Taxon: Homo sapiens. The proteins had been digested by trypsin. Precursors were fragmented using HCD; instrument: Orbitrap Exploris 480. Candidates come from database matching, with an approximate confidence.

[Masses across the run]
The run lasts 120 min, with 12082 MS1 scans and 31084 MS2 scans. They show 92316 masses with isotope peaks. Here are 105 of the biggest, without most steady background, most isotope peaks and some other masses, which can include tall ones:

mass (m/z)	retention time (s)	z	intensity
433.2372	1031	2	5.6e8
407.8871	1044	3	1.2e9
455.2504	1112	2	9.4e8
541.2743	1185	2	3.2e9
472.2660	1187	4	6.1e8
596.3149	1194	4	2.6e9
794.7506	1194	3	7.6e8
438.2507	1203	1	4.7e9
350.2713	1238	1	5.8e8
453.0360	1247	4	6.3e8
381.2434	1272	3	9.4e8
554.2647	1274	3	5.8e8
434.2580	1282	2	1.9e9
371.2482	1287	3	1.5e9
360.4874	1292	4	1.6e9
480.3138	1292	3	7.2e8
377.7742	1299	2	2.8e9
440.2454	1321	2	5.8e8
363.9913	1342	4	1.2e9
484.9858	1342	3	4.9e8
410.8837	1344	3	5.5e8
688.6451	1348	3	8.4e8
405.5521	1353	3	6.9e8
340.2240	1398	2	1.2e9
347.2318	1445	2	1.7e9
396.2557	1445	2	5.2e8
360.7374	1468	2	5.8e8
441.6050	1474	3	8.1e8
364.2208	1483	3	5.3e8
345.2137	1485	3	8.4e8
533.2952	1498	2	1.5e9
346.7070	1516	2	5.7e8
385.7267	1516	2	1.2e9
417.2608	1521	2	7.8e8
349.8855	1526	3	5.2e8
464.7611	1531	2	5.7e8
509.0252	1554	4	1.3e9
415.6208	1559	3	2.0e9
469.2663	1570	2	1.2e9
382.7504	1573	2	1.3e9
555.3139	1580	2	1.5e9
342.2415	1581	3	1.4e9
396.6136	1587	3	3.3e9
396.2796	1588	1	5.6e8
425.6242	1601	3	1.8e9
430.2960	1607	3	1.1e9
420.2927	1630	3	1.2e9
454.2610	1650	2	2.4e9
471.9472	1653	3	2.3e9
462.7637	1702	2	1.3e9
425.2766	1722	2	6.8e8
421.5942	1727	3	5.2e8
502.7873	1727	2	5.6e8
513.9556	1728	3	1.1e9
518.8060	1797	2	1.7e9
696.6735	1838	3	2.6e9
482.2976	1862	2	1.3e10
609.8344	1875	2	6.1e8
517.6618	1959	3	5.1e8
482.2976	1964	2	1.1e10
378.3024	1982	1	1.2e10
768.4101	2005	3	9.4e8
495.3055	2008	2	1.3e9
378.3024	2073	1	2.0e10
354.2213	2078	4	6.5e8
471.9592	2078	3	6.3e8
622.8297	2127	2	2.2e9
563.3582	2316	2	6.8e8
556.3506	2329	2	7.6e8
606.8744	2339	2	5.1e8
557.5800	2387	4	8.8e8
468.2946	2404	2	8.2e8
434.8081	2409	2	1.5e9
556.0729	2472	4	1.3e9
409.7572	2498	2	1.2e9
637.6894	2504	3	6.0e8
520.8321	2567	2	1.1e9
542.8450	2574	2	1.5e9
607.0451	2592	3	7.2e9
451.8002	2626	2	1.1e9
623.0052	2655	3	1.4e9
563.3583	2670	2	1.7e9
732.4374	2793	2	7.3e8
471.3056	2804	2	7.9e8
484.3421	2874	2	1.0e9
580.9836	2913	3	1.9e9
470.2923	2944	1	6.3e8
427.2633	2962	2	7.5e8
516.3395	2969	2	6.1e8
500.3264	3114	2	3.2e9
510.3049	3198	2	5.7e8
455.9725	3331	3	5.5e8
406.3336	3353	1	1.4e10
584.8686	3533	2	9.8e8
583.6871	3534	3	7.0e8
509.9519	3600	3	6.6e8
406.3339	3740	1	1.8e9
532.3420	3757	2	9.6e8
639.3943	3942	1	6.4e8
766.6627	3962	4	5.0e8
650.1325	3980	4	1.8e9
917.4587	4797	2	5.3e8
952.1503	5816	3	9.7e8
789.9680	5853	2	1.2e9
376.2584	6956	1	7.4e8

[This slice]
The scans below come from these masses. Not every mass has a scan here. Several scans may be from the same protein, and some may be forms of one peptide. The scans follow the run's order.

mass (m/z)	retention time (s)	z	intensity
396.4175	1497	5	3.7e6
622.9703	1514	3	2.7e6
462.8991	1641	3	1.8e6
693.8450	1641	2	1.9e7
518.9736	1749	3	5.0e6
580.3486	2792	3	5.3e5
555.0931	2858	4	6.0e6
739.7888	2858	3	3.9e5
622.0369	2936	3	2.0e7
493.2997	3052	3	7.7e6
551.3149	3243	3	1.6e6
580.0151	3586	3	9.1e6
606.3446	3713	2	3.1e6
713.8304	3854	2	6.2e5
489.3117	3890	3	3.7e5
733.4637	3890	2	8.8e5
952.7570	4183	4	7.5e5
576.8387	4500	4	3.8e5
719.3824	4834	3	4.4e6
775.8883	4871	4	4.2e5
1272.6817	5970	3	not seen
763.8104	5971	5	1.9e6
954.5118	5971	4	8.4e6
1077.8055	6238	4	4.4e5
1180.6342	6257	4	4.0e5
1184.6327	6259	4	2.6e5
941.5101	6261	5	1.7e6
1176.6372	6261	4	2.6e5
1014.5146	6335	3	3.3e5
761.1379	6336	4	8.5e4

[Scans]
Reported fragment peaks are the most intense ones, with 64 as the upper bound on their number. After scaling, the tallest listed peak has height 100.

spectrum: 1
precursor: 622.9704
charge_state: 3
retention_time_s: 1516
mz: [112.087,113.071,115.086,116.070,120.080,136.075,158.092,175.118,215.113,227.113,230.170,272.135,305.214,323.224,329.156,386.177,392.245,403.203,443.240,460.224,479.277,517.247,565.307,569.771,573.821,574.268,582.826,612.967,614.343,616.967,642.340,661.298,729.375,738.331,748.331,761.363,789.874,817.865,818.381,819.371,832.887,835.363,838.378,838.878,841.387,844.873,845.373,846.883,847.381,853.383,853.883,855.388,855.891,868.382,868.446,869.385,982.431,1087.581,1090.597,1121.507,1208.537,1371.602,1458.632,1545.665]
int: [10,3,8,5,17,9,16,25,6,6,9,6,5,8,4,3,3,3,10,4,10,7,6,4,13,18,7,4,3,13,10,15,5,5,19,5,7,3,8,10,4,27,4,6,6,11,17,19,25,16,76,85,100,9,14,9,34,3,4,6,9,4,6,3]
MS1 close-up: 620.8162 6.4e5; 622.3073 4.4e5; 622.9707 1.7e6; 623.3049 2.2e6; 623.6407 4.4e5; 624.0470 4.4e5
Interpreted peaks:
y1: 175.118
y5: 403.203
y6: 460.224
y7: 517.247
y8: 574.268
y9: 661.298
y10: 748.331
y11: 835.363
y12: 982.431
y13^2: 569.771
y16^2: 738.331
b1: 392.245
b2: 479.277
b3: 642.340
b4: 729.375
b5^2: 443.240
b13^2: 761.363
b14^2: 789.874
b15^2: 818.381
y1-NH3: 158.092
y2-NH3: 215.113
y3-NH3: 272.135
y4-NH3: 329.156
y5-NH3: 386.177
y13-NH3: 1121.507
y14-NH3: 1208.537
y15-NH3: 1371.602
y16-NH3: 1458.632
b5-NH3: 868.446
b16-NH3^2: 838.378
a3: 614.343
prec-H2O^3: 616.967
imm. R-NH3: 112.087
imm. F: 120.080
imm. Y: 136.075
tag ion: 305.214
b16-NH3^2+i: 838.878
Proposed peptide: (+304.21)-SSYSRFSSSGGGGGGGR, 99%

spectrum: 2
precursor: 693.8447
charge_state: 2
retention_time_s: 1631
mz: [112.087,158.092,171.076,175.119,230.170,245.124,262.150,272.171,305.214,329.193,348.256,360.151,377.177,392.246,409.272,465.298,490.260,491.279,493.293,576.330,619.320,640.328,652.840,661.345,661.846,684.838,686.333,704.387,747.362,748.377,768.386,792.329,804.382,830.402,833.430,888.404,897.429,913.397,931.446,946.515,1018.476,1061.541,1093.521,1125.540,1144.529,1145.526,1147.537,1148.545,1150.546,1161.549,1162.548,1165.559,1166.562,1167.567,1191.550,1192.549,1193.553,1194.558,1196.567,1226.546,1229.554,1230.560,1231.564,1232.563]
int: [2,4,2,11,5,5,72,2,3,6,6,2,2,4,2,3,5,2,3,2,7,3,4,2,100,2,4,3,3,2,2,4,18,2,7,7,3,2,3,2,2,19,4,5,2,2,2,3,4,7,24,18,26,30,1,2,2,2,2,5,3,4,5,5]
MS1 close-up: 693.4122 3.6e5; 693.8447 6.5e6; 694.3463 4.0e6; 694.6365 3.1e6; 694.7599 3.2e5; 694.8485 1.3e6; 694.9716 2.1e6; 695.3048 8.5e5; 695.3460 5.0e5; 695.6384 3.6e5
Interpreted peaks:
y1: 175.119
y2: 262.150
y3: 377.177
y4: 490.260
y6: 747.362
b1: 392.246
b2: 493.293
b3: 640.328
b4: 768.386
b5: 897.429
b7: 1125.540
y1-NH3: 158.092
y2-NH3: 245.124
y3-NH3: 360.151
y7-CH4SO: 830.402
y8-CH4SO: 931.446
b3-CH4SO: 576.330
b4-CH4SO: 704.387
b5-CH4SO: 833.430
b6-CH4SO: 946.515
b7-CH4SO: 1061.541
b8-H2O: 1194.558
a2: 465.298
prec-CH4SO^2: 661.846
prec-H2O^2: 684.838
imm. R-NH3: 112.087
tag ion: 305.214
Proposed peptide: (+304.21)-STM(+15.99)QELN(+0.98)SR, 99%

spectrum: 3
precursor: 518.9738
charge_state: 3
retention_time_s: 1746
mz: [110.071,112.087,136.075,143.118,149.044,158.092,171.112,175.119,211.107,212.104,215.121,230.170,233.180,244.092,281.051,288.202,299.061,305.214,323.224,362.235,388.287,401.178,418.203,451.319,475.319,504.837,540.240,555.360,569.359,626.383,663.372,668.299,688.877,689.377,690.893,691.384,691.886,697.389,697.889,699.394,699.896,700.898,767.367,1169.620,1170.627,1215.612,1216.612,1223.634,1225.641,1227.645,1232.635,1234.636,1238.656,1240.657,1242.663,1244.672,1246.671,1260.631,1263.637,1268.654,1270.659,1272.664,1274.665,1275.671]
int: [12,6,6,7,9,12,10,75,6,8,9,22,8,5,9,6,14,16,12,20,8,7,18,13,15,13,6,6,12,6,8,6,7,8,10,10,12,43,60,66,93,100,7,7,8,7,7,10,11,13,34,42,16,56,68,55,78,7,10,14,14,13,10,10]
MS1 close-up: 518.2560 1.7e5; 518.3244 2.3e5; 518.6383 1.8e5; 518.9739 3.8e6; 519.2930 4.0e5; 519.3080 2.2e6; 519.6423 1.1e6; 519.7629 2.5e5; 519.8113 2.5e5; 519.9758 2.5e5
Interpreted peaks:
y1: 175.119
y3: 418.203
b1: 362.235
b2: 475.319
b4^2: 504.837
b5^2: 569.359
b6^2: 626.383
y1-NH3: 158.092
y3-NH3: 401.178
imm. R-NH3: 112.087
tag ion: 305.214
Proposed peptide: (+304.21)-GITK(+304.21)ENER, 90%

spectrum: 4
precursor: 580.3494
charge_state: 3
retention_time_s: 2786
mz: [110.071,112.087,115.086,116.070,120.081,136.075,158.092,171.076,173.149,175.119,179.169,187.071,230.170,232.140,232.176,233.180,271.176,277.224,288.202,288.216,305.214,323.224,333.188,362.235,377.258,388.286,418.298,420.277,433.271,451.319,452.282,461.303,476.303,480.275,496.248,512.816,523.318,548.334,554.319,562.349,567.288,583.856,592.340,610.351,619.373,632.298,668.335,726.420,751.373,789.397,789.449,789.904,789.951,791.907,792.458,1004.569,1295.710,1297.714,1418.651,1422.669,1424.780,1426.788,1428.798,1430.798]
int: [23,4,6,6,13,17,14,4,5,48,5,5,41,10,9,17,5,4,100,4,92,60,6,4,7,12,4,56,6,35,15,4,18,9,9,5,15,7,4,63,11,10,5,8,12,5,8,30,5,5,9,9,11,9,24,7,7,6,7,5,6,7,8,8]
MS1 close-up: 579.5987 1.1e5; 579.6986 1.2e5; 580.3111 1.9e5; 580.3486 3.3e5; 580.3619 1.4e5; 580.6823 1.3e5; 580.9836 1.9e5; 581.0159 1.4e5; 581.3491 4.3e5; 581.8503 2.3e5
Interpreted peaks:
y1: 175.119
y2: 288.202
b4^2: 512.816
b5^2: 548.334
b6^2: 583.856
b7^2: 619.373
b9^2: 726.420
y1-NH3: 158.092
y2-NH3: 271.176
imm. R-NH3: 112.087
tag ion: 305.214
Proposed peptide: (+304.21)-SK(+304.21)EAAAAVDIR, 98%

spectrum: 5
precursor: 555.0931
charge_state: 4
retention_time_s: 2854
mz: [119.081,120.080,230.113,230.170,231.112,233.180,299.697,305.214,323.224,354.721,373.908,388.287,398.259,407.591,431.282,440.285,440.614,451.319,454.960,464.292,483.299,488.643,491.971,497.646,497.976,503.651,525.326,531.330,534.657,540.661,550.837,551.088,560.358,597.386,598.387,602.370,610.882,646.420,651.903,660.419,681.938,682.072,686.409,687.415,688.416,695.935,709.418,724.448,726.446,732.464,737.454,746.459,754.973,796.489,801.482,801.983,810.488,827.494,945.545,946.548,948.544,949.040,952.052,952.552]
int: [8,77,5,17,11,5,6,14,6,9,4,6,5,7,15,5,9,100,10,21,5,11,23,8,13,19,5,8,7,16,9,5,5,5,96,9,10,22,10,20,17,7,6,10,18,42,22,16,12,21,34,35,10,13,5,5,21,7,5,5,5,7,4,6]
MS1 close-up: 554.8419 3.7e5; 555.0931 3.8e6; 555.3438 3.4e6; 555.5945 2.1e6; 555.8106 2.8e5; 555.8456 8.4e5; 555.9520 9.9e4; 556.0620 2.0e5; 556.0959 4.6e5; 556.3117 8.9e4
Interpreted peaks:
y1: 451.319
y2: 598.387
y2^2: 299.697
y3: 726.446
y4: 827.494
b4^2: 560.358
b4^3: 373.908
b5^2: 610.882
b5^3: 407.591
b6^2: 660.419
b6^3: 440.614
b7^2: 695.935
b7^3: 464.292
b8^2: 746.459
b8^3: 497.976
b9^2: 810.488
b9^3: 540.661
y3-NH3: 709.418
b5-NH3^2: 602.370
b6-NH3^2: 651.903
b7-NH3^2: 687.415
b8-H2O^2: 737.454
b9-H2O^2: 801.482
prec-NH3^4: 550.837
int. TQ: 230.113
imm. F: 120.080
tag ion: 305.214
prec-NH3^4+i: 551.088
b9-H2O^2+i: 801.983
Proposed peptide: (+304.21)-K(+304.21)RPETVATQFK(+304.21), 99%

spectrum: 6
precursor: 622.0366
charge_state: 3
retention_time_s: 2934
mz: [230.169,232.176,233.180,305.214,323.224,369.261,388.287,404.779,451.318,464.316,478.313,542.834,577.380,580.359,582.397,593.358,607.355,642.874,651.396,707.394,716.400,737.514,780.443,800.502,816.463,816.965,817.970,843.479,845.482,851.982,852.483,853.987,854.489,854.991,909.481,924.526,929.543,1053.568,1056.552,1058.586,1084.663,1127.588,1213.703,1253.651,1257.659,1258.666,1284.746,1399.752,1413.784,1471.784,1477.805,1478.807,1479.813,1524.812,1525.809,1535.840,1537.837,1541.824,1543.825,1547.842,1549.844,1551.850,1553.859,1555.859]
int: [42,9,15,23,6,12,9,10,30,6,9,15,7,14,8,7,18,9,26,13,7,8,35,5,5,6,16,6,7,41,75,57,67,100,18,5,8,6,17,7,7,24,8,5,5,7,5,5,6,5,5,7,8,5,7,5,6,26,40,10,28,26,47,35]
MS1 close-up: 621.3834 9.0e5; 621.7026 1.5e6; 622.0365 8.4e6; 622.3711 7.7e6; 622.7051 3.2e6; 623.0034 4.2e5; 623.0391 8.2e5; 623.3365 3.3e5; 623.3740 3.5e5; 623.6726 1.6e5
Interpreted peaks:
y1: 451.318
y2: 580.359
y3: 651.396
y4: 780.443
y5: 909.481
y6: 1056.552
y7: 1127.588
b1: 737.514
b1^2: 369.261
b2^2: 404.779
b3^2: 478.313
b4: 1084.663
b4^2: 542.834
b5: 1213.703
b5^2: 607.355
b6: 1284.746
b6^2: 642.874
b7: 1413.784
b7^2: 707.394
tag ion: 305.214
Proposed peptide: (+304.21)-K(+304.21)AFEEAEK(+304.21), 99%

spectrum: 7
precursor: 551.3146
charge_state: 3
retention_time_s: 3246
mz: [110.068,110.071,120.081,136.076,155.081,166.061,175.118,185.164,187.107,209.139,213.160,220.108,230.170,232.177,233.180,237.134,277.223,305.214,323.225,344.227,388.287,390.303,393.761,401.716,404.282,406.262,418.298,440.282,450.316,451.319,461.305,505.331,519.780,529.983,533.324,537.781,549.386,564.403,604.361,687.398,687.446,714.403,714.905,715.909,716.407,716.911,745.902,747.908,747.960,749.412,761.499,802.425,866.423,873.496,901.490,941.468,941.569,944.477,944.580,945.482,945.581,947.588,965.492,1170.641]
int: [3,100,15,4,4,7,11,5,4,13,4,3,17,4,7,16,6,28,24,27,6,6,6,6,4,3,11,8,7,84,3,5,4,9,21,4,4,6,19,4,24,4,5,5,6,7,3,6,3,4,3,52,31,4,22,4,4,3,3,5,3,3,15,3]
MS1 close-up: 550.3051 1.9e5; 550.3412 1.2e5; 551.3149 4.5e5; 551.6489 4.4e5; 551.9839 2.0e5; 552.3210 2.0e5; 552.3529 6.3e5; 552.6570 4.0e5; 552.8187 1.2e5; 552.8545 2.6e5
Interpreted peaks:
y1: 451.319
y3: 687.446
y3^2: 344.227
y4^2: 393.761
b1: 418.298
b2: 533.324
b3: 604.361
b5: 866.423
b6: 965.492
y8-CH4SO: 1170.641
b4-CH4SO: 687.398
b5-CH4SO: 802.425
b6-CH4SO: 901.490
a1: 390.303
a2: 505.331
prec-CH4SO^3: 529.983
int. VH-CO: 209.139
int. VH: 237.134
imm. H: 110.071
tag ion: 305.214
Proposed peptide: (+304.21)-IDAM(+15.99)DVHVK(+304.21), 99%

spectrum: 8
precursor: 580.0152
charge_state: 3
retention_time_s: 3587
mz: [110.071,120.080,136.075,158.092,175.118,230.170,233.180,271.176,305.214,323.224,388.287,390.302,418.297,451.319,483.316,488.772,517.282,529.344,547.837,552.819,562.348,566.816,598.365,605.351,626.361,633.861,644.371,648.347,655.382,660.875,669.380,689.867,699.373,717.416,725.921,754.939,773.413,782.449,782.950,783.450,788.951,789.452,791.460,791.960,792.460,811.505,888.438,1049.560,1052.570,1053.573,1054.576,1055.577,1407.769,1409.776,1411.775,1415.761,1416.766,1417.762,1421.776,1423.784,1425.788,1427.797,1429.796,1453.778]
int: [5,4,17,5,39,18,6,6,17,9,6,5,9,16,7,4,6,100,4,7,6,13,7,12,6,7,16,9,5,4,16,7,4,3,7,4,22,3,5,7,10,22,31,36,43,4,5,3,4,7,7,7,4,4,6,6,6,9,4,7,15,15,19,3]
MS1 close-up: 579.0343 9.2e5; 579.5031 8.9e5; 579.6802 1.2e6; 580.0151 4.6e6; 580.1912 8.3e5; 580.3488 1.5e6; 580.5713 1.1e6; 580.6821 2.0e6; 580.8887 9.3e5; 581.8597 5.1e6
Interpreted peaks:
y1: 175.118
y5: 529.344
y6: 644.371
y7: 773.413
y8: 888.438
y9^2: 660.875
b1: 418.297
b3^2: 483.316
b4^2: 547.837
b5^2: 605.351
b6^2: 633.861
b7^2: 669.380
b8^2: 725.921
y1-NH3: 158.092
y2-NH3: 271.176
a1: 390.302
tag ion: 305.214
Proposed peptide: (+304.21)-LK(+304.21)DEN(+0.98)GALIR, 99%

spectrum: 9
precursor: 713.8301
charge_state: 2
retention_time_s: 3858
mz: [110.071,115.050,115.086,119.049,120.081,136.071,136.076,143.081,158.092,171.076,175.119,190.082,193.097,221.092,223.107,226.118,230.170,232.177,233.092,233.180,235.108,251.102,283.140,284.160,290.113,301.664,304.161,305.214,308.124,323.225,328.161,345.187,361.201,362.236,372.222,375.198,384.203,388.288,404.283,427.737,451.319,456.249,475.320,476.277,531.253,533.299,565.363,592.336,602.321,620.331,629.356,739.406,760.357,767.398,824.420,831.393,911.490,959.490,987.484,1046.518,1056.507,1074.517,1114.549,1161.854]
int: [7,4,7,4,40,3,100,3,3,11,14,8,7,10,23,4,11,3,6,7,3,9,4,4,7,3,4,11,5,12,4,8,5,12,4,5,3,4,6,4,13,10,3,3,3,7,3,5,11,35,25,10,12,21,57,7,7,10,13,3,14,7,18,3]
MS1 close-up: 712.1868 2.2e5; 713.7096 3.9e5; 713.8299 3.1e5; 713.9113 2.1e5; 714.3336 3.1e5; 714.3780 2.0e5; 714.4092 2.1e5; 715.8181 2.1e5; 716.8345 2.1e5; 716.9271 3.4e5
Interpreted peaks:
y3: 190.082
b1: 362.236
b3: 476.277
b4: 533.299
b5: 620.331
b6: 767.398
b7: 824.420
b8: 987.484
b9: 1074.517
y2-H2O: 115.050
b5-H2O: 602.321
b9-H2O: 1056.507
a5: 592.336
a6: 739.406
a8: 959.490
a9: 1046.518
int. GY-CO: 193.097
int. GY: 221.092
int. YS-CO: 223.107
int. YS-H2O: 233.092
int. SF: 235.108
int. YS: 251.102
int. GYS-H2O: 290.113
int. GYS: 308.124
imm. F: 120.081
imm. Y: 136.076
tag ion: 305.214
Proposed peptide: (+304.21)-GGGGSFGYSYGGG, 99%

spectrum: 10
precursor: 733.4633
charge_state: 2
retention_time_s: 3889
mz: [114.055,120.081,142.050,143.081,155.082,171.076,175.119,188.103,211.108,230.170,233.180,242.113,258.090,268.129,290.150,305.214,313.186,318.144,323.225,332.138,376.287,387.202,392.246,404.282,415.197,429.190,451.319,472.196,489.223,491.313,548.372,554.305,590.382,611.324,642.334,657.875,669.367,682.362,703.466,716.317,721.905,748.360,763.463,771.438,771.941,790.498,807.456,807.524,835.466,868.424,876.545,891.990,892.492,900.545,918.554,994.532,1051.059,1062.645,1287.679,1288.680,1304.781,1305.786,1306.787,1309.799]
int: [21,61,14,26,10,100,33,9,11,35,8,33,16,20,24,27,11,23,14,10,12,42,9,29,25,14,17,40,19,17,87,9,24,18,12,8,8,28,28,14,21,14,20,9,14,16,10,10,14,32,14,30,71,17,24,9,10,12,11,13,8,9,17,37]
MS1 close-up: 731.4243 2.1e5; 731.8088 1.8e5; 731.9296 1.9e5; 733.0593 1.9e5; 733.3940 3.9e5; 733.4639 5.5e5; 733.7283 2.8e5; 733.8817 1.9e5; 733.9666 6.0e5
Interpreted peaks:
y1: 451.319
y2: 548.372
y4: 763.463
y5: 876.545
y7: 1062.645
b1: 404.282
b3: 590.382
b4: 703.466
b5: 790.498
b6: 918.554
b6-H2O: 900.545
a1: 376.287
tag ion: 305.214
Proposed peptide: (+304.21)-VVSLSQPK(+304.21), 95%

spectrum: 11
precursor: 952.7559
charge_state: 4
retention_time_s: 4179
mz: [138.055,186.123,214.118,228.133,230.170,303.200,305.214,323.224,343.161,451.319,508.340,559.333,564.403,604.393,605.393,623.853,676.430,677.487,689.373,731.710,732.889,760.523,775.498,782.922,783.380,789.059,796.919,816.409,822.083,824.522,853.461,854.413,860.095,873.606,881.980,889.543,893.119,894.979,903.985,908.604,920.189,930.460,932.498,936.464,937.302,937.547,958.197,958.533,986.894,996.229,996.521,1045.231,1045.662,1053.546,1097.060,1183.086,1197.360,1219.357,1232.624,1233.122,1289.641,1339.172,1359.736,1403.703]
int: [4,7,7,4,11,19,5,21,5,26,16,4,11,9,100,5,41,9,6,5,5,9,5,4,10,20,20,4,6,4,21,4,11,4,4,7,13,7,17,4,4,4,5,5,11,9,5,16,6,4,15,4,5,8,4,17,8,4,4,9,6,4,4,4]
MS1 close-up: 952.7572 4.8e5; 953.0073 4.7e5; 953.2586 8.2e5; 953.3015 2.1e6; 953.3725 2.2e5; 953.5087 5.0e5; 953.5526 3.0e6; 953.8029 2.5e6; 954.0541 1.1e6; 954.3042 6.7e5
Interpreted peaks:
y1: 451.319
y2: 508.340
y3: 605.393
y3^2: 303.200
y4: 676.430
y5: 775.498
y6: 889.543
b4^2: 559.333
b5^2: 623.853
b6^2: 689.373
b7^2: 732.889
b8^2: 796.919
b9^2: 853.461
b10^2: 903.985
b11^2: 932.498
b12^2: 996.521
b13^2: 1053.546
b14^2: 1097.060
b14^3: 731.710
b16^2: 1183.086
b16^3: 789.059
b17^2: 1232.624
b17^3: 822.083
b18^2: 1289.641
b18^3: 860.095
b19^2: 1339.172
b19^3: 893.119
b20^2: 1403.703
b6-H2O: 1359.736
b10-H2O^2: 894.979
int. VN-CO: 186.123
int. VN: 214.118
int. IN: 228.133
int. NVE: 343.161
tag ion: 305.214
b17^2+i: 1233.122
Proposed peptide: (+304.21)-NHK(+304.21)EEMSQLTGQNSGDVNVEINVAPGK(+304.21), 99%

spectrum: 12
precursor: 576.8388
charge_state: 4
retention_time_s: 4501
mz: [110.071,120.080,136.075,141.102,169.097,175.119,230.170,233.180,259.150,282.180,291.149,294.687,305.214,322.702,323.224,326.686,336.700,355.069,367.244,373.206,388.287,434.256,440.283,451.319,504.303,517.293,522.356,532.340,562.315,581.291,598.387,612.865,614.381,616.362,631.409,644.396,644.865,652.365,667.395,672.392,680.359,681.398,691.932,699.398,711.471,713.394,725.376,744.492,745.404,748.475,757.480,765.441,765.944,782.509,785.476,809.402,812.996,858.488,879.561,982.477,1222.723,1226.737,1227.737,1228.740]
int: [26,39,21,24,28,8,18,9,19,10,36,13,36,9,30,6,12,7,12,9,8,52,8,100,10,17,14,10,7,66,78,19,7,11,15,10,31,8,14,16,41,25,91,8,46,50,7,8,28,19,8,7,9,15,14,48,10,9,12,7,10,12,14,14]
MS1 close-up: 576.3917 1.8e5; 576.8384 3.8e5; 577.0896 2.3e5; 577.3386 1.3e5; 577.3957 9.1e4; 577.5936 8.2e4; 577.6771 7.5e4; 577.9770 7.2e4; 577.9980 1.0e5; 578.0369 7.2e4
Interpreted peaks:
y1: 451.319
y2: 598.387
y3: 711.471
y4: 782.509
y5: 879.561
y5^2: 440.283
y9^2: 691.932
y10^2: 748.475
y11^2: 812.996
b1: 434.256
b2: 581.291
b3: 680.359
b4: 809.402
b8^2: 644.865
b9^2: 713.394
b2-CH4SO: 517.293
b3-CH4SO: 616.362
b4-CH4SO: 745.404
b5-CH4SO: 858.488
a3: 652.365
int. PA-CO: 141.102
int. PA: 169.097
int. PAL: 282.180
int. PLR: 367.244
int. PLRH: 504.303
int. PLRHPA: 672.392
imm. H: 110.071
imm. F: 120.080
tag ion: 305.214
Proposed peptide: (+304.21)-EM(+15.99)VELPLRHPALFK(+304.21), 99%

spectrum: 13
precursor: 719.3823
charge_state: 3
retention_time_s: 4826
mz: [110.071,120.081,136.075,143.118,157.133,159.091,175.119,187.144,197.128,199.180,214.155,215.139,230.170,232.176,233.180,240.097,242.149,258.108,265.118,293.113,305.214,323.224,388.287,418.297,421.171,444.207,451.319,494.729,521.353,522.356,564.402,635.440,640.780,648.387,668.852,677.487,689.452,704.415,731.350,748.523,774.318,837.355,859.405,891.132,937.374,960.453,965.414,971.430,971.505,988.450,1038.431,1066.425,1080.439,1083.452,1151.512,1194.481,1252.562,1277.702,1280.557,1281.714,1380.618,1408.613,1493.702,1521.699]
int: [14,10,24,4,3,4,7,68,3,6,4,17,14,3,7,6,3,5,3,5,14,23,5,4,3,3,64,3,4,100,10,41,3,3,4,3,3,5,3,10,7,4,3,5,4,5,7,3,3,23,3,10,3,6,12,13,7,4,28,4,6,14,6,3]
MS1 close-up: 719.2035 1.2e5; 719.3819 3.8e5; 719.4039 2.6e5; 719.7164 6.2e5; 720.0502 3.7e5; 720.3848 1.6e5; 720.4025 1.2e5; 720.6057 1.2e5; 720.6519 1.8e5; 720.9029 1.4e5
Interpreted peaks:
y1: 451.319
y2: 522.356
y3: 635.440
y4: 748.523
y13^2: 971.505
b2: 215.139
b4: 444.207
b6: 731.350
b7: 859.405
b8: 988.450
b8^2: 494.729
b9: 1151.512
b10: 1280.557
b10^2: 640.780
b11: 1408.613
b12: 1521.699
b2-H2O: 197.128
b8-NH3: 971.430
a2: 187.144
a8: 960.453
a10: 1252.562
a11: 1380.618
a12: 1493.702
int. QL-CO: 214.155
int. QE-H2O: 240.097
int. QL: 242.149
int. QE: 258.108
int. EY-CO: 265.118
int. EY: 293.113
int. QEY: 421.171
imm. Y: 136.075
tag ion: 305.214
Proposed peptide: TLNDMRQEYEQLIAK(+304.21), 99%

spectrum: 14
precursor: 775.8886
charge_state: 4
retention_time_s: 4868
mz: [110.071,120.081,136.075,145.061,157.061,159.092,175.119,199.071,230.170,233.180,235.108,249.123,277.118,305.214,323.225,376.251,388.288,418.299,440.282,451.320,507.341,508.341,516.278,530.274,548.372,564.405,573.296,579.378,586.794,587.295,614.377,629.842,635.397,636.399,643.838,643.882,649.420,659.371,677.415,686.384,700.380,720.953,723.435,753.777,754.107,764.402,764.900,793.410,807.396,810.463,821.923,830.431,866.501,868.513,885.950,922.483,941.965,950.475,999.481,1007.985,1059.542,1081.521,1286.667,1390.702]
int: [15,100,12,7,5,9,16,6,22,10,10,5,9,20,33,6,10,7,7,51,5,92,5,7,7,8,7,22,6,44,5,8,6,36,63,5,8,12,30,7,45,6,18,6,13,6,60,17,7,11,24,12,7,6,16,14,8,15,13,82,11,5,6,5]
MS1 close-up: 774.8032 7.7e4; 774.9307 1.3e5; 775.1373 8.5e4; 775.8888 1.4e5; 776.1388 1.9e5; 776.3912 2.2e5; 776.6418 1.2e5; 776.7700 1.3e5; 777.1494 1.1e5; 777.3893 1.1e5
Interpreted peaks:
y1: 451.320
y2: 508.341
y3: 579.378
y4: 636.399
y5: 723.435
y6: 810.463
b5: 922.483
b6: 1059.542
b6^2: 530.274
b7^2: 587.295
b8: 1286.667
b8^2: 643.838
b9^2: 700.380
b10^2: 764.900
b11^2: 793.410
b12^2: 821.923
b13^2: 885.950
b14^2: 950.475
b15^2: 1007.985
b16^2: 1081.521
b14-NH3^2: 941.965
b15-NH3^2: 999.481
int. SG: 145.061
int. FE-CO: 249.123
int. FE: 277.118
imm. H: 110.071
imm. F: 120.081
imm. Y: 136.075
tag ion: 305.214
Proposed peptide: (+304.21)-EIET(-18.01)YHNLLEGGQEDFESSGAGK(+304.21), 55%; alternatively (+304.21)-E(-18.01)IETYHNLLEGGQEDFESSGAGK(+304.21), 15%; alternatively (+304.21)-EIE(-18.01)TYHNLLEGGQEDFESSGAGK(+304.21), 15%

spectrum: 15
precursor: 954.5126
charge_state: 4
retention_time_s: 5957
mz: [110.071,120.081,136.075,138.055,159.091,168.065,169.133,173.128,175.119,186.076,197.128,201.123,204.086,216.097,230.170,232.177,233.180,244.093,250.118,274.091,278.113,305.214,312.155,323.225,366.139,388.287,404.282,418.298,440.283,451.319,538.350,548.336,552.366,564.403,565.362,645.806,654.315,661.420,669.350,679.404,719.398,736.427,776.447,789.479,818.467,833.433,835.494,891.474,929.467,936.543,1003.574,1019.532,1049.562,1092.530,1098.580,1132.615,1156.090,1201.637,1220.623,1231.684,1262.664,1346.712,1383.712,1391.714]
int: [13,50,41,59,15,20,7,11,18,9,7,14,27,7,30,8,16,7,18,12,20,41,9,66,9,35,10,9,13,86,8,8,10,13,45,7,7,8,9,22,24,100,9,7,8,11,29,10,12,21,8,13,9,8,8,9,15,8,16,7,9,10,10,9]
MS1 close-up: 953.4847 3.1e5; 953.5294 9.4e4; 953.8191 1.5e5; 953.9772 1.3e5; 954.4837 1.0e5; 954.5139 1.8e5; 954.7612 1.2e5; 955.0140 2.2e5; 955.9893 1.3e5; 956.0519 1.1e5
Interpreted peaks:
y1: 451.319
y2: 565.362
y3: 679.404
y4: 736.427
y5: 835.494
y6: 936.543
y22^3: 1049.562
b3: 669.350
b5: 929.467
b6: 1092.530
b13^2: 1098.580
b14^2: 1156.090
b18^2: 1383.712
y2-NH3: 548.336
y4-NH3: 719.398
y5-NH3: 818.467
int. DLK(+304.21): 661.420
int. DDLK(+304.21): 776.447
int. LK(+304.21)DQ: 789.479
imm. Y: 136.075
tag ion: 305.214
Proposed peptide: (+304.21)-NYSPYYNTIDDLK(+304.21)DQIVDLTVGNNK(+304.21), 99%

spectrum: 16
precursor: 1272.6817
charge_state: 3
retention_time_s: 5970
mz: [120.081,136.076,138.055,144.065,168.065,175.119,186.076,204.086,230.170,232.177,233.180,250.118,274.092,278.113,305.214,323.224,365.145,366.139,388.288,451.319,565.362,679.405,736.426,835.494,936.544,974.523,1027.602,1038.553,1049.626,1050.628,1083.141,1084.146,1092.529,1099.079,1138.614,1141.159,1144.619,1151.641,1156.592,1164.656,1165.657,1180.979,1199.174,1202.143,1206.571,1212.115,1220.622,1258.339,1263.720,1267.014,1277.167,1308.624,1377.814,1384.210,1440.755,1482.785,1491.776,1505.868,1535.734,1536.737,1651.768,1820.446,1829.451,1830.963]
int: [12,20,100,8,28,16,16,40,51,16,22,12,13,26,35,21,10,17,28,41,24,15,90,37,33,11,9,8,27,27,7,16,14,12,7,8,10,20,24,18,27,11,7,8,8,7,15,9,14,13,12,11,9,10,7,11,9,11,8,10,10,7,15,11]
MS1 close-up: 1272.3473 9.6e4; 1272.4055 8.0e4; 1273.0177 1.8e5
Interpreted peaks:
y1: 451.319
y2: 565.362
y3: 679.405
y4: 736.426
y5: 835.494
y6: 936.544
y7: 1049.626
y8: 1164.656
y9: 1263.720
y14^2: 1083.141
b6: 1092.529
b8: 1308.624
b10: 1536.737
b11: 1651.768
b13^2: 1099.079
b14^2: 1156.592
b15^2: 1220.622
b16^2: 1277.167
b18^2: 1384.210
b19^2: 1440.755
b15-NH3^2: 1212.115
prec-NH3^3: 1267.014
imm. Y: 136.076
tag ion: 305.214
y7+i: 1050.628
Proposed peptide: (+304.21)-NYSPYYN(+0.98)TIDDLK(+304.21)DQIVDLTVGNNK(+304.21), 35%; alternatively (+304.21)-NYSPYYNTIDDLK(+304.21)DQIVDLTVGNNK(+304.21) picked at isotope +1, 5%

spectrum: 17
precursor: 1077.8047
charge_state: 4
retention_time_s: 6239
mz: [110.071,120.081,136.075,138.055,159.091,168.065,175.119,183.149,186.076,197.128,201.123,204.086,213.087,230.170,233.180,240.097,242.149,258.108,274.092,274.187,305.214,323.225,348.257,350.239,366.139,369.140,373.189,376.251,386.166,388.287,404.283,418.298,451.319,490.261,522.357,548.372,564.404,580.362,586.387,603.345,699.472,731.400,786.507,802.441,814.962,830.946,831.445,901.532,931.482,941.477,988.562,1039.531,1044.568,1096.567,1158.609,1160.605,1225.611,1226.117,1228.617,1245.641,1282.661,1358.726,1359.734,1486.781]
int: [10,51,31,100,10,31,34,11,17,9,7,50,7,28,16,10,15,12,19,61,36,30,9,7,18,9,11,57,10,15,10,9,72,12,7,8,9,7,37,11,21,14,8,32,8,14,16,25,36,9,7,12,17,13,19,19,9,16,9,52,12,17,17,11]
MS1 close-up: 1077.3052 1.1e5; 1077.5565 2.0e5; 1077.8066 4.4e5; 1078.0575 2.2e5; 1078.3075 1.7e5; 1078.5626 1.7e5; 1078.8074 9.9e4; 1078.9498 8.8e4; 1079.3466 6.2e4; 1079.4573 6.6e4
Interpreted peaks:
y1: 175.119
y2: 274.187
y4: 490.261
y5: 603.345
y6: 731.400
y7: 802.441
y8: 931.482
y9: 1044.568
y10: 1158.609
y11: 1245.641
y12: 1358.726
y13: 1486.781
b15^2: 1225.611
y11-NH3: 1228.617
int. QEQ: 386.166
imm. Y: 136.075
tag ion: 305.214
b15^2+i: 1226.117
y12+i: 1359.734
Proposed peptide: (+304.21)-SLEDTK(+304.21)N(+0.98)RYC(+57.02)GQLQM(+15.99)IQEQISNLEAQITDVR picked at isotope +2, 50%; alternatively (+304.21)-SLEDTK(+304.21)NRYC(+57.02)GQLQ(+0.98)M(+15.99)IQEQISNLEAQITDVR picked at isotope +2, 15%; alternatively (+304.21)-SLEDTK(+304.21)NRYC(+57.02)GQ(+0.98)LQM(+15.99)IQEQISNLEAQITDVR picked at isotope +2, 15%; alternatively (+304.21)-SLEDTK(+304.21)NRYC(+57.02)GQLQM(+15.99)IQEQISNLEAQITDVR picked at isotope +3, 5%

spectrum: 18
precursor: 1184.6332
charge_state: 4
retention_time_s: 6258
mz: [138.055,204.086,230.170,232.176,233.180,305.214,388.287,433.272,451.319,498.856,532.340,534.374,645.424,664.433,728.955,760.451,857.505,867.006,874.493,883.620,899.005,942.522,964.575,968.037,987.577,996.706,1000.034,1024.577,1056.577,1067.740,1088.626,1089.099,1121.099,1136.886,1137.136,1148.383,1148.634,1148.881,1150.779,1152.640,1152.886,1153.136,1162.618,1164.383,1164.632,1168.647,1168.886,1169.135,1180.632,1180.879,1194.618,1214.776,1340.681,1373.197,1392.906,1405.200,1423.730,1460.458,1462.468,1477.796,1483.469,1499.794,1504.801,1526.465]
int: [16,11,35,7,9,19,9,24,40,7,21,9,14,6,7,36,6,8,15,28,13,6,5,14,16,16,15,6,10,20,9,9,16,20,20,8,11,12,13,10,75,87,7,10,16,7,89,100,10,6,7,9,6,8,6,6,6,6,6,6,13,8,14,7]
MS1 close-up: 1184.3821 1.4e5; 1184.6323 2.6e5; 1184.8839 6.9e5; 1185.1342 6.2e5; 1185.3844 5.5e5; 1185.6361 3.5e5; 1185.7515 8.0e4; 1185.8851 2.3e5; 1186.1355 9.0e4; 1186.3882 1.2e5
Interpreted peaks:
y1: 451.319
y2: 883.620
y3: 996.706
y3^2: 498.856
y4: 1067.740
y4^2: 534.374
y5: 1214.776
y6^2: 664.433
y7^2: 728.955
y9^2: 857.505
y11^2: 964.575
b1: 433.272
b2: 532.340
b3: 645.424
b4: 760.451
b5: 874.493
b6: 987.577
b7: 1088.626
b15^2: 1194.618
y5-CH4SO: 1150.779
y7-CH4SO: 1392.906
tag ion: 305.214
Proposed peptide: (+304.21)-QVLDNLTM(+31.99)EK(+304.21)SDLEMQYETLQEELM(+15.99)ALK(+304.21)K(+304.21), 50%; alternatively (+304.21)-QVLDNLTMEK(+304.21)SDLEM(+31.99)QYETLQEELM(+15.99)ALK(+304.21)K(+304.21), 35%

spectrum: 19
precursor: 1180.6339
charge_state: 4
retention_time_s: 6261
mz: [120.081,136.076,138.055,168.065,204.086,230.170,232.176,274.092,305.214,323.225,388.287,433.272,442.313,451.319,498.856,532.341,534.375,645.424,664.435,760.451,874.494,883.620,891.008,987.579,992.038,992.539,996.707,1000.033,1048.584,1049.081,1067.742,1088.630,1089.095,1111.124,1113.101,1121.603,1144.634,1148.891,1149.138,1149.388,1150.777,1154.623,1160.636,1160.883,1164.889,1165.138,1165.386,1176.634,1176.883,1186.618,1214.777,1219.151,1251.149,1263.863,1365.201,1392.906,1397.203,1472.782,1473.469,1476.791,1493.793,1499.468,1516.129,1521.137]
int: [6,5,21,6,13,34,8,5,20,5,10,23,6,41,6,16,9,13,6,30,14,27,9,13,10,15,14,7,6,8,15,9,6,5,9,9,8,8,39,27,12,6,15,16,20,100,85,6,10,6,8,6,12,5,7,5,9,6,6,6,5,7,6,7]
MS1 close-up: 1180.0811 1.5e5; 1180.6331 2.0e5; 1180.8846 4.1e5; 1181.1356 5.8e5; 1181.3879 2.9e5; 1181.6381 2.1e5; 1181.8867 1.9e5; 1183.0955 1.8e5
Interpreted peaks:
y1: 451.319
y2: 883.620
y2^2: 442.313
y3: 996.707
y3^2: 498.856
y4: 1067.742
y4^2: 534.375
y5: 1214.777
y6^2: 664.435
b1: 433.272
b2: 532.341
b3: 645.424
b4: 760.451
b5: 874.494
b6: 987.579
b7: 1088.630
b10^2: 891.008
b12^2: 992.038
b13^2: 1048.584
b14^2: 1113.101
b15^2: 1186.618
y5-CH4SO: 1150.777
y6-CH4SO: 1263.863
y7-CH4SO: 1392.906
imm. Y: 136.076
tag ion: 305.214
b12^2+i: 992.539
b13^2+i: 1049.081
Proposed peptide: (+304.21)-QVLDNLTMEK(+304.21)SDLEM(+15.99)QYETLQEELM(+15.99)ALK(+304.21)K(+304.21), 98%

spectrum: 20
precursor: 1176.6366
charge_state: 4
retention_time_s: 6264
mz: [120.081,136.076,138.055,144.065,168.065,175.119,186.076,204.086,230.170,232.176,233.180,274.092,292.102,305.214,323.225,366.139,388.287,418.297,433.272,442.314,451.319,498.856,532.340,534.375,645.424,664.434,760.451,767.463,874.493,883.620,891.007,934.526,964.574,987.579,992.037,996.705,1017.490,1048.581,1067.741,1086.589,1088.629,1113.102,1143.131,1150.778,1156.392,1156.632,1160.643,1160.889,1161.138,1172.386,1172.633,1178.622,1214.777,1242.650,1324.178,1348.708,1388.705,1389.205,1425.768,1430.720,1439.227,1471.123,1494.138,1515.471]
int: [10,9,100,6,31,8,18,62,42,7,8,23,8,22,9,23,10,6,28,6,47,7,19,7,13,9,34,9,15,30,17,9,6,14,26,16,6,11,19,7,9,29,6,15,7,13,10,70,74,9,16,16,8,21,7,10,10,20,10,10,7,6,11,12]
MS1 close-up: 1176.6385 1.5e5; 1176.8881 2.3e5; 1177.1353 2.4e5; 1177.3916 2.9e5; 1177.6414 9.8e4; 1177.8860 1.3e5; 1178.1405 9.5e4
Compared with scan 19, the neutral mass is about 15.99 Da lighter. Shared peaks include scan 19's y2, y2^2, y3, y3^2, y4, y4^2, y5 and y6^2. Shifted by that mass, divided by the ion's charge: that scan's b15^2 to 1178.622.
Interpreted peaks:
y1: 451.319
y2: 883.620
y2^2: 442.314
y3: 996.705
y3^2: 498.856
y4: 1067.741
y4^2: 534.375
y5: 1214.777
y6^2: 664.434
y11^2: 964.574
b1: 433.272
b2: 532.340
b3: 645.424
b4: 760.451
b5: 874.493
b6: 987.579
b7: 1088.629
b9: 1348.708
b10^2: 891.007
b11^2: 934.526
b12^2: 992.037
b13^2: 1048.581
b14^2: 1113.102
b15^2: 1178.622
b16^2: 1242.650
b17^2: 1324.178
b18^2: 1388.705
b19^2: 1439.227
y5-CH4SO: 1150.778
b19-NH3^2: 1430.720
prec-CH4SO^4: 1160.643
prec-NH3^4: 1172.386
imm. Y: 136.076
tag ion: 305.214
prec-NH3^4+i: 1172.633
b18^2+i: 1389.205
Proposed peptide: (+304.21)-QVLDNLTMEK(+304.21)SDLEMQYETLQEELM(+15.99)ALK(+304.21)K(+304.21), 99%

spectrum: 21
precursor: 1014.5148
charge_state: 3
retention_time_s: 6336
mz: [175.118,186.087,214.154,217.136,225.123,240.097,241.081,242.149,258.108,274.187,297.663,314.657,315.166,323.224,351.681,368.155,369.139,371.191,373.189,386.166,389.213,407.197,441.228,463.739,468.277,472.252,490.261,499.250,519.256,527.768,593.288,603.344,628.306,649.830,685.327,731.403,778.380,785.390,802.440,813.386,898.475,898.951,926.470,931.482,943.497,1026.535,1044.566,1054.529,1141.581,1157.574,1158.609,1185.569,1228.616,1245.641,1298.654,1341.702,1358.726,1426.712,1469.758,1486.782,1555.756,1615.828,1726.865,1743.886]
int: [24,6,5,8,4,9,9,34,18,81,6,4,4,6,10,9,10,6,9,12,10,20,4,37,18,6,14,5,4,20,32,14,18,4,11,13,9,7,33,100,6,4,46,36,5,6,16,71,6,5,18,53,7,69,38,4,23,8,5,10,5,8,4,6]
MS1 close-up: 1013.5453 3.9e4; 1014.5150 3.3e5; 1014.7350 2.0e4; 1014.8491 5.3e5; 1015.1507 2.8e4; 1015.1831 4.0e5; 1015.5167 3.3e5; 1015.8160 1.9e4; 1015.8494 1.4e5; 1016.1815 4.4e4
Interpreted peaks:
y1: 175.118
y2: 274.187
y3: 389.213
y4: 490.261
y5: 603.344
y6: 731.403
y7: 802.440
y8: 931.482
y9: 1044.566
y10: 1158.609
y11: 1245.641
y12: 1358.726
y13: 1486.782
y14: 1615.828
y15: 1743.886
b1: 468.277
b2: 628.306
b3: 685.327
b4: 813.386
b5: 926.470
b6: 1054.529
b7: 1185.569
b8: 1298.654
b9: 1426.712
b10: 1555.756
y4-H2O: 472.252
y10-NH3: 1141.581
y11-NH3: 1228.616
y12-NH3: 1341.702
y13-NH3: 1469.758
y15-NH3: 1726.865
a4: 785.390
a5: 898.475
a6: 1026.535
a7: 1157.574
int. GQ: 186.087
int. QL-CO: 214.154
int. QE-H2O: 240.097
int. QL: 242.149
int. QE: 258.108
int. ISN: 315.166
int. QEQ-H2O: 368.155
int. IQE: 371.191
int. LQM: 373.189
int. QEQ: 386.166
int. IQEQ: 499.250
Proposed peptide: (+304.21)-YC(+57.02)GQLQMIQEQISNLEAQITDVR, 99%

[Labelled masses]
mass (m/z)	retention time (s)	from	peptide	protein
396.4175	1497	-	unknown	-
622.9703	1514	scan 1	(+304.21)-SSYSRFSSSGGGGGGGR	KRT9 (or a close relative), a contaminant
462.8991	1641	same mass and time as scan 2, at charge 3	(+304.21)-STM(+15.99)QELN(+0.98)SR	KRT9 (or a close relative), a contaminant
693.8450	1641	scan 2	(+304.21)-STM(+15.99)QELN(+0.98)SR	KRT9 (or a close relative), a contaminant
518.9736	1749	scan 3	(+304.21)-GITK(+304.21)ENER	PPP1R12A
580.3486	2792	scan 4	(+304.21)-SK(+304.21)EAAAAVDIR	DIP2A
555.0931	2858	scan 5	(+304.21)-K(+304.21)RPETVATQFK(+304.21)	MYO1C
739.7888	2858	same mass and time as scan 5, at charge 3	(+304.21)-K(+304.21)RPETVATQFK(+304.21)	MYO1C
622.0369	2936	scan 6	(+304.21)-K(+304.21)AFEEAEK(+304.21)	VCP
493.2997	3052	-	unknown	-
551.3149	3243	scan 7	(+304.21)-IDAM(+15.99)DVHVK(+304.21)	LRP1
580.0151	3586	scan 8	(+304.21)-LK(+304.21)DEN(+0.98)GALIR	PPP1R12A (or a close relative)
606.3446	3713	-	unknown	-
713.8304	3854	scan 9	(+304.21)-GGGGSFGYSYGGG	KRT9 (or a close relative), a contaminant
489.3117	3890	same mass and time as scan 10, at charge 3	(+304.21)-VVSLSQPK(+304.21)	VCP
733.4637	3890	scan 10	(+304.21)-VVSLSQPK(+304.21)	VCP
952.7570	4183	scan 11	(+304.21)-NHK(+304.21)EEMSQLTGQNSGDVNVEINVAPGK(+304.21)	KRT9 (or a close relative), a contaminant
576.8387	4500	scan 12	(+304.21)-EM(+15.99)VELPLRHPALFK(+304.21)	VCP
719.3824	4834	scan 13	TLNDMRQEYEQLIAK(+304.21)	KRT9 (or a close relative), a contaminant
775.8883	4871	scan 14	(+304.21)-EIET(-18.01)YHNLLEGGQEDFESSGAGK(+304.21) (site uncertain)	KRT9 (or a close relative), a contaminant
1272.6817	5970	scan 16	(+304.21)-NYSPYYN(+0.98)TIDDLK(+304.21)DQIVDLTVGNNK(+304.21) (only a guess)	KRT9 (or a close relative), a contaminant, if the peptide is right
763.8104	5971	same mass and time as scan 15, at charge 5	(+304.21)-NYSPYYNTIDDLK(+304.21)DQIVDLTVGNNK(+304.21)	KRT9 (or a close relative), a contaminant
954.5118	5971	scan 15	(+304.21)-NYSPYYNTIDDLK(+304.21)DQIVDLTVGNNK(+304.21)	KRT9 (or a close relative), a contaminant
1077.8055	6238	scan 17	(+304.21)-SLEDTK(+304.21)N(+0.98)RYC(+57.02)GQLQM(+15.99)IQEQISNLEAQITDVR picked at isotope +2 (uncertain)	KRT9 (or a close relative), a contaminant
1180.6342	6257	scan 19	(+304.21)-QVLDNLTMEK(+304.21)SDLEM(+15.99)QYETLQEELM(+15.99)ALK(+304.21)K(+304.21)	KRT9 (or a close relative), a contaminant
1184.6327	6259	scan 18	(+304.21)-QVLDNLTM(+31.99)EK(+304.21)SDLEMQYETLQEELM(+15.99)ALK(+304.21)K(+304.21) (site uncertain)	KRT9 (or a close relative), a contaminant
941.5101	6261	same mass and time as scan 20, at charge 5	(+304.21)-QVLDNLTMEK(+304.21)SDLEMQYETLQEELM(+15.99)ALK(+304.21)K(+304.21)	KRT9 (or a close relative), a contaminant
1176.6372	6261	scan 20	(+304.21)-QVLDNLTMEK(+304.21)SDLEMQYETLQEELM(+15.99)ALK(+304.21)K(+304.21)	KRT9 (or a close relative), a contaminant
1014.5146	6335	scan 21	(+304.21)-YC(+57.02)GQLQMIQEQISNLEAQITDVR	KRT9 (or a close relative), a contaminant
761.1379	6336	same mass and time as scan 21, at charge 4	(+304.21)-YC(+57.02)GQLQMIQEQISNLEAQITDVR	KRT9 (or a close relative), a contaminant

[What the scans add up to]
- Scans 1, 2, 9, 11, 13, 14, 15, 17, 18, 19, 20 and 21: 10 peptides of Keratin, type I cytoskeletal 9 (KRT9, P35527), a common contaminant. These scans cover residues 30-46, 64-76, 155-163, 200-224, 262-317, 322-336, 397-427 and 450-472 of its 623 residues. Scan 16 may belong here too.
- Scans 3 and 8: 2 peptides of Protein phosphatase 1 regulatory subunit 12A (PPP1R12A, O14974). These scans cover residues 813-820 and 1014-1023 of its 1030 residues. 1 of the peptides could also come from a close relative.
- Scans 6, 10 and 12: 3 peptides of Transitional endoplasmic reticulum ATPase (VCP, P55072). These scans cover residues 38-45, 218-231 and 288-295 of its 806 residues.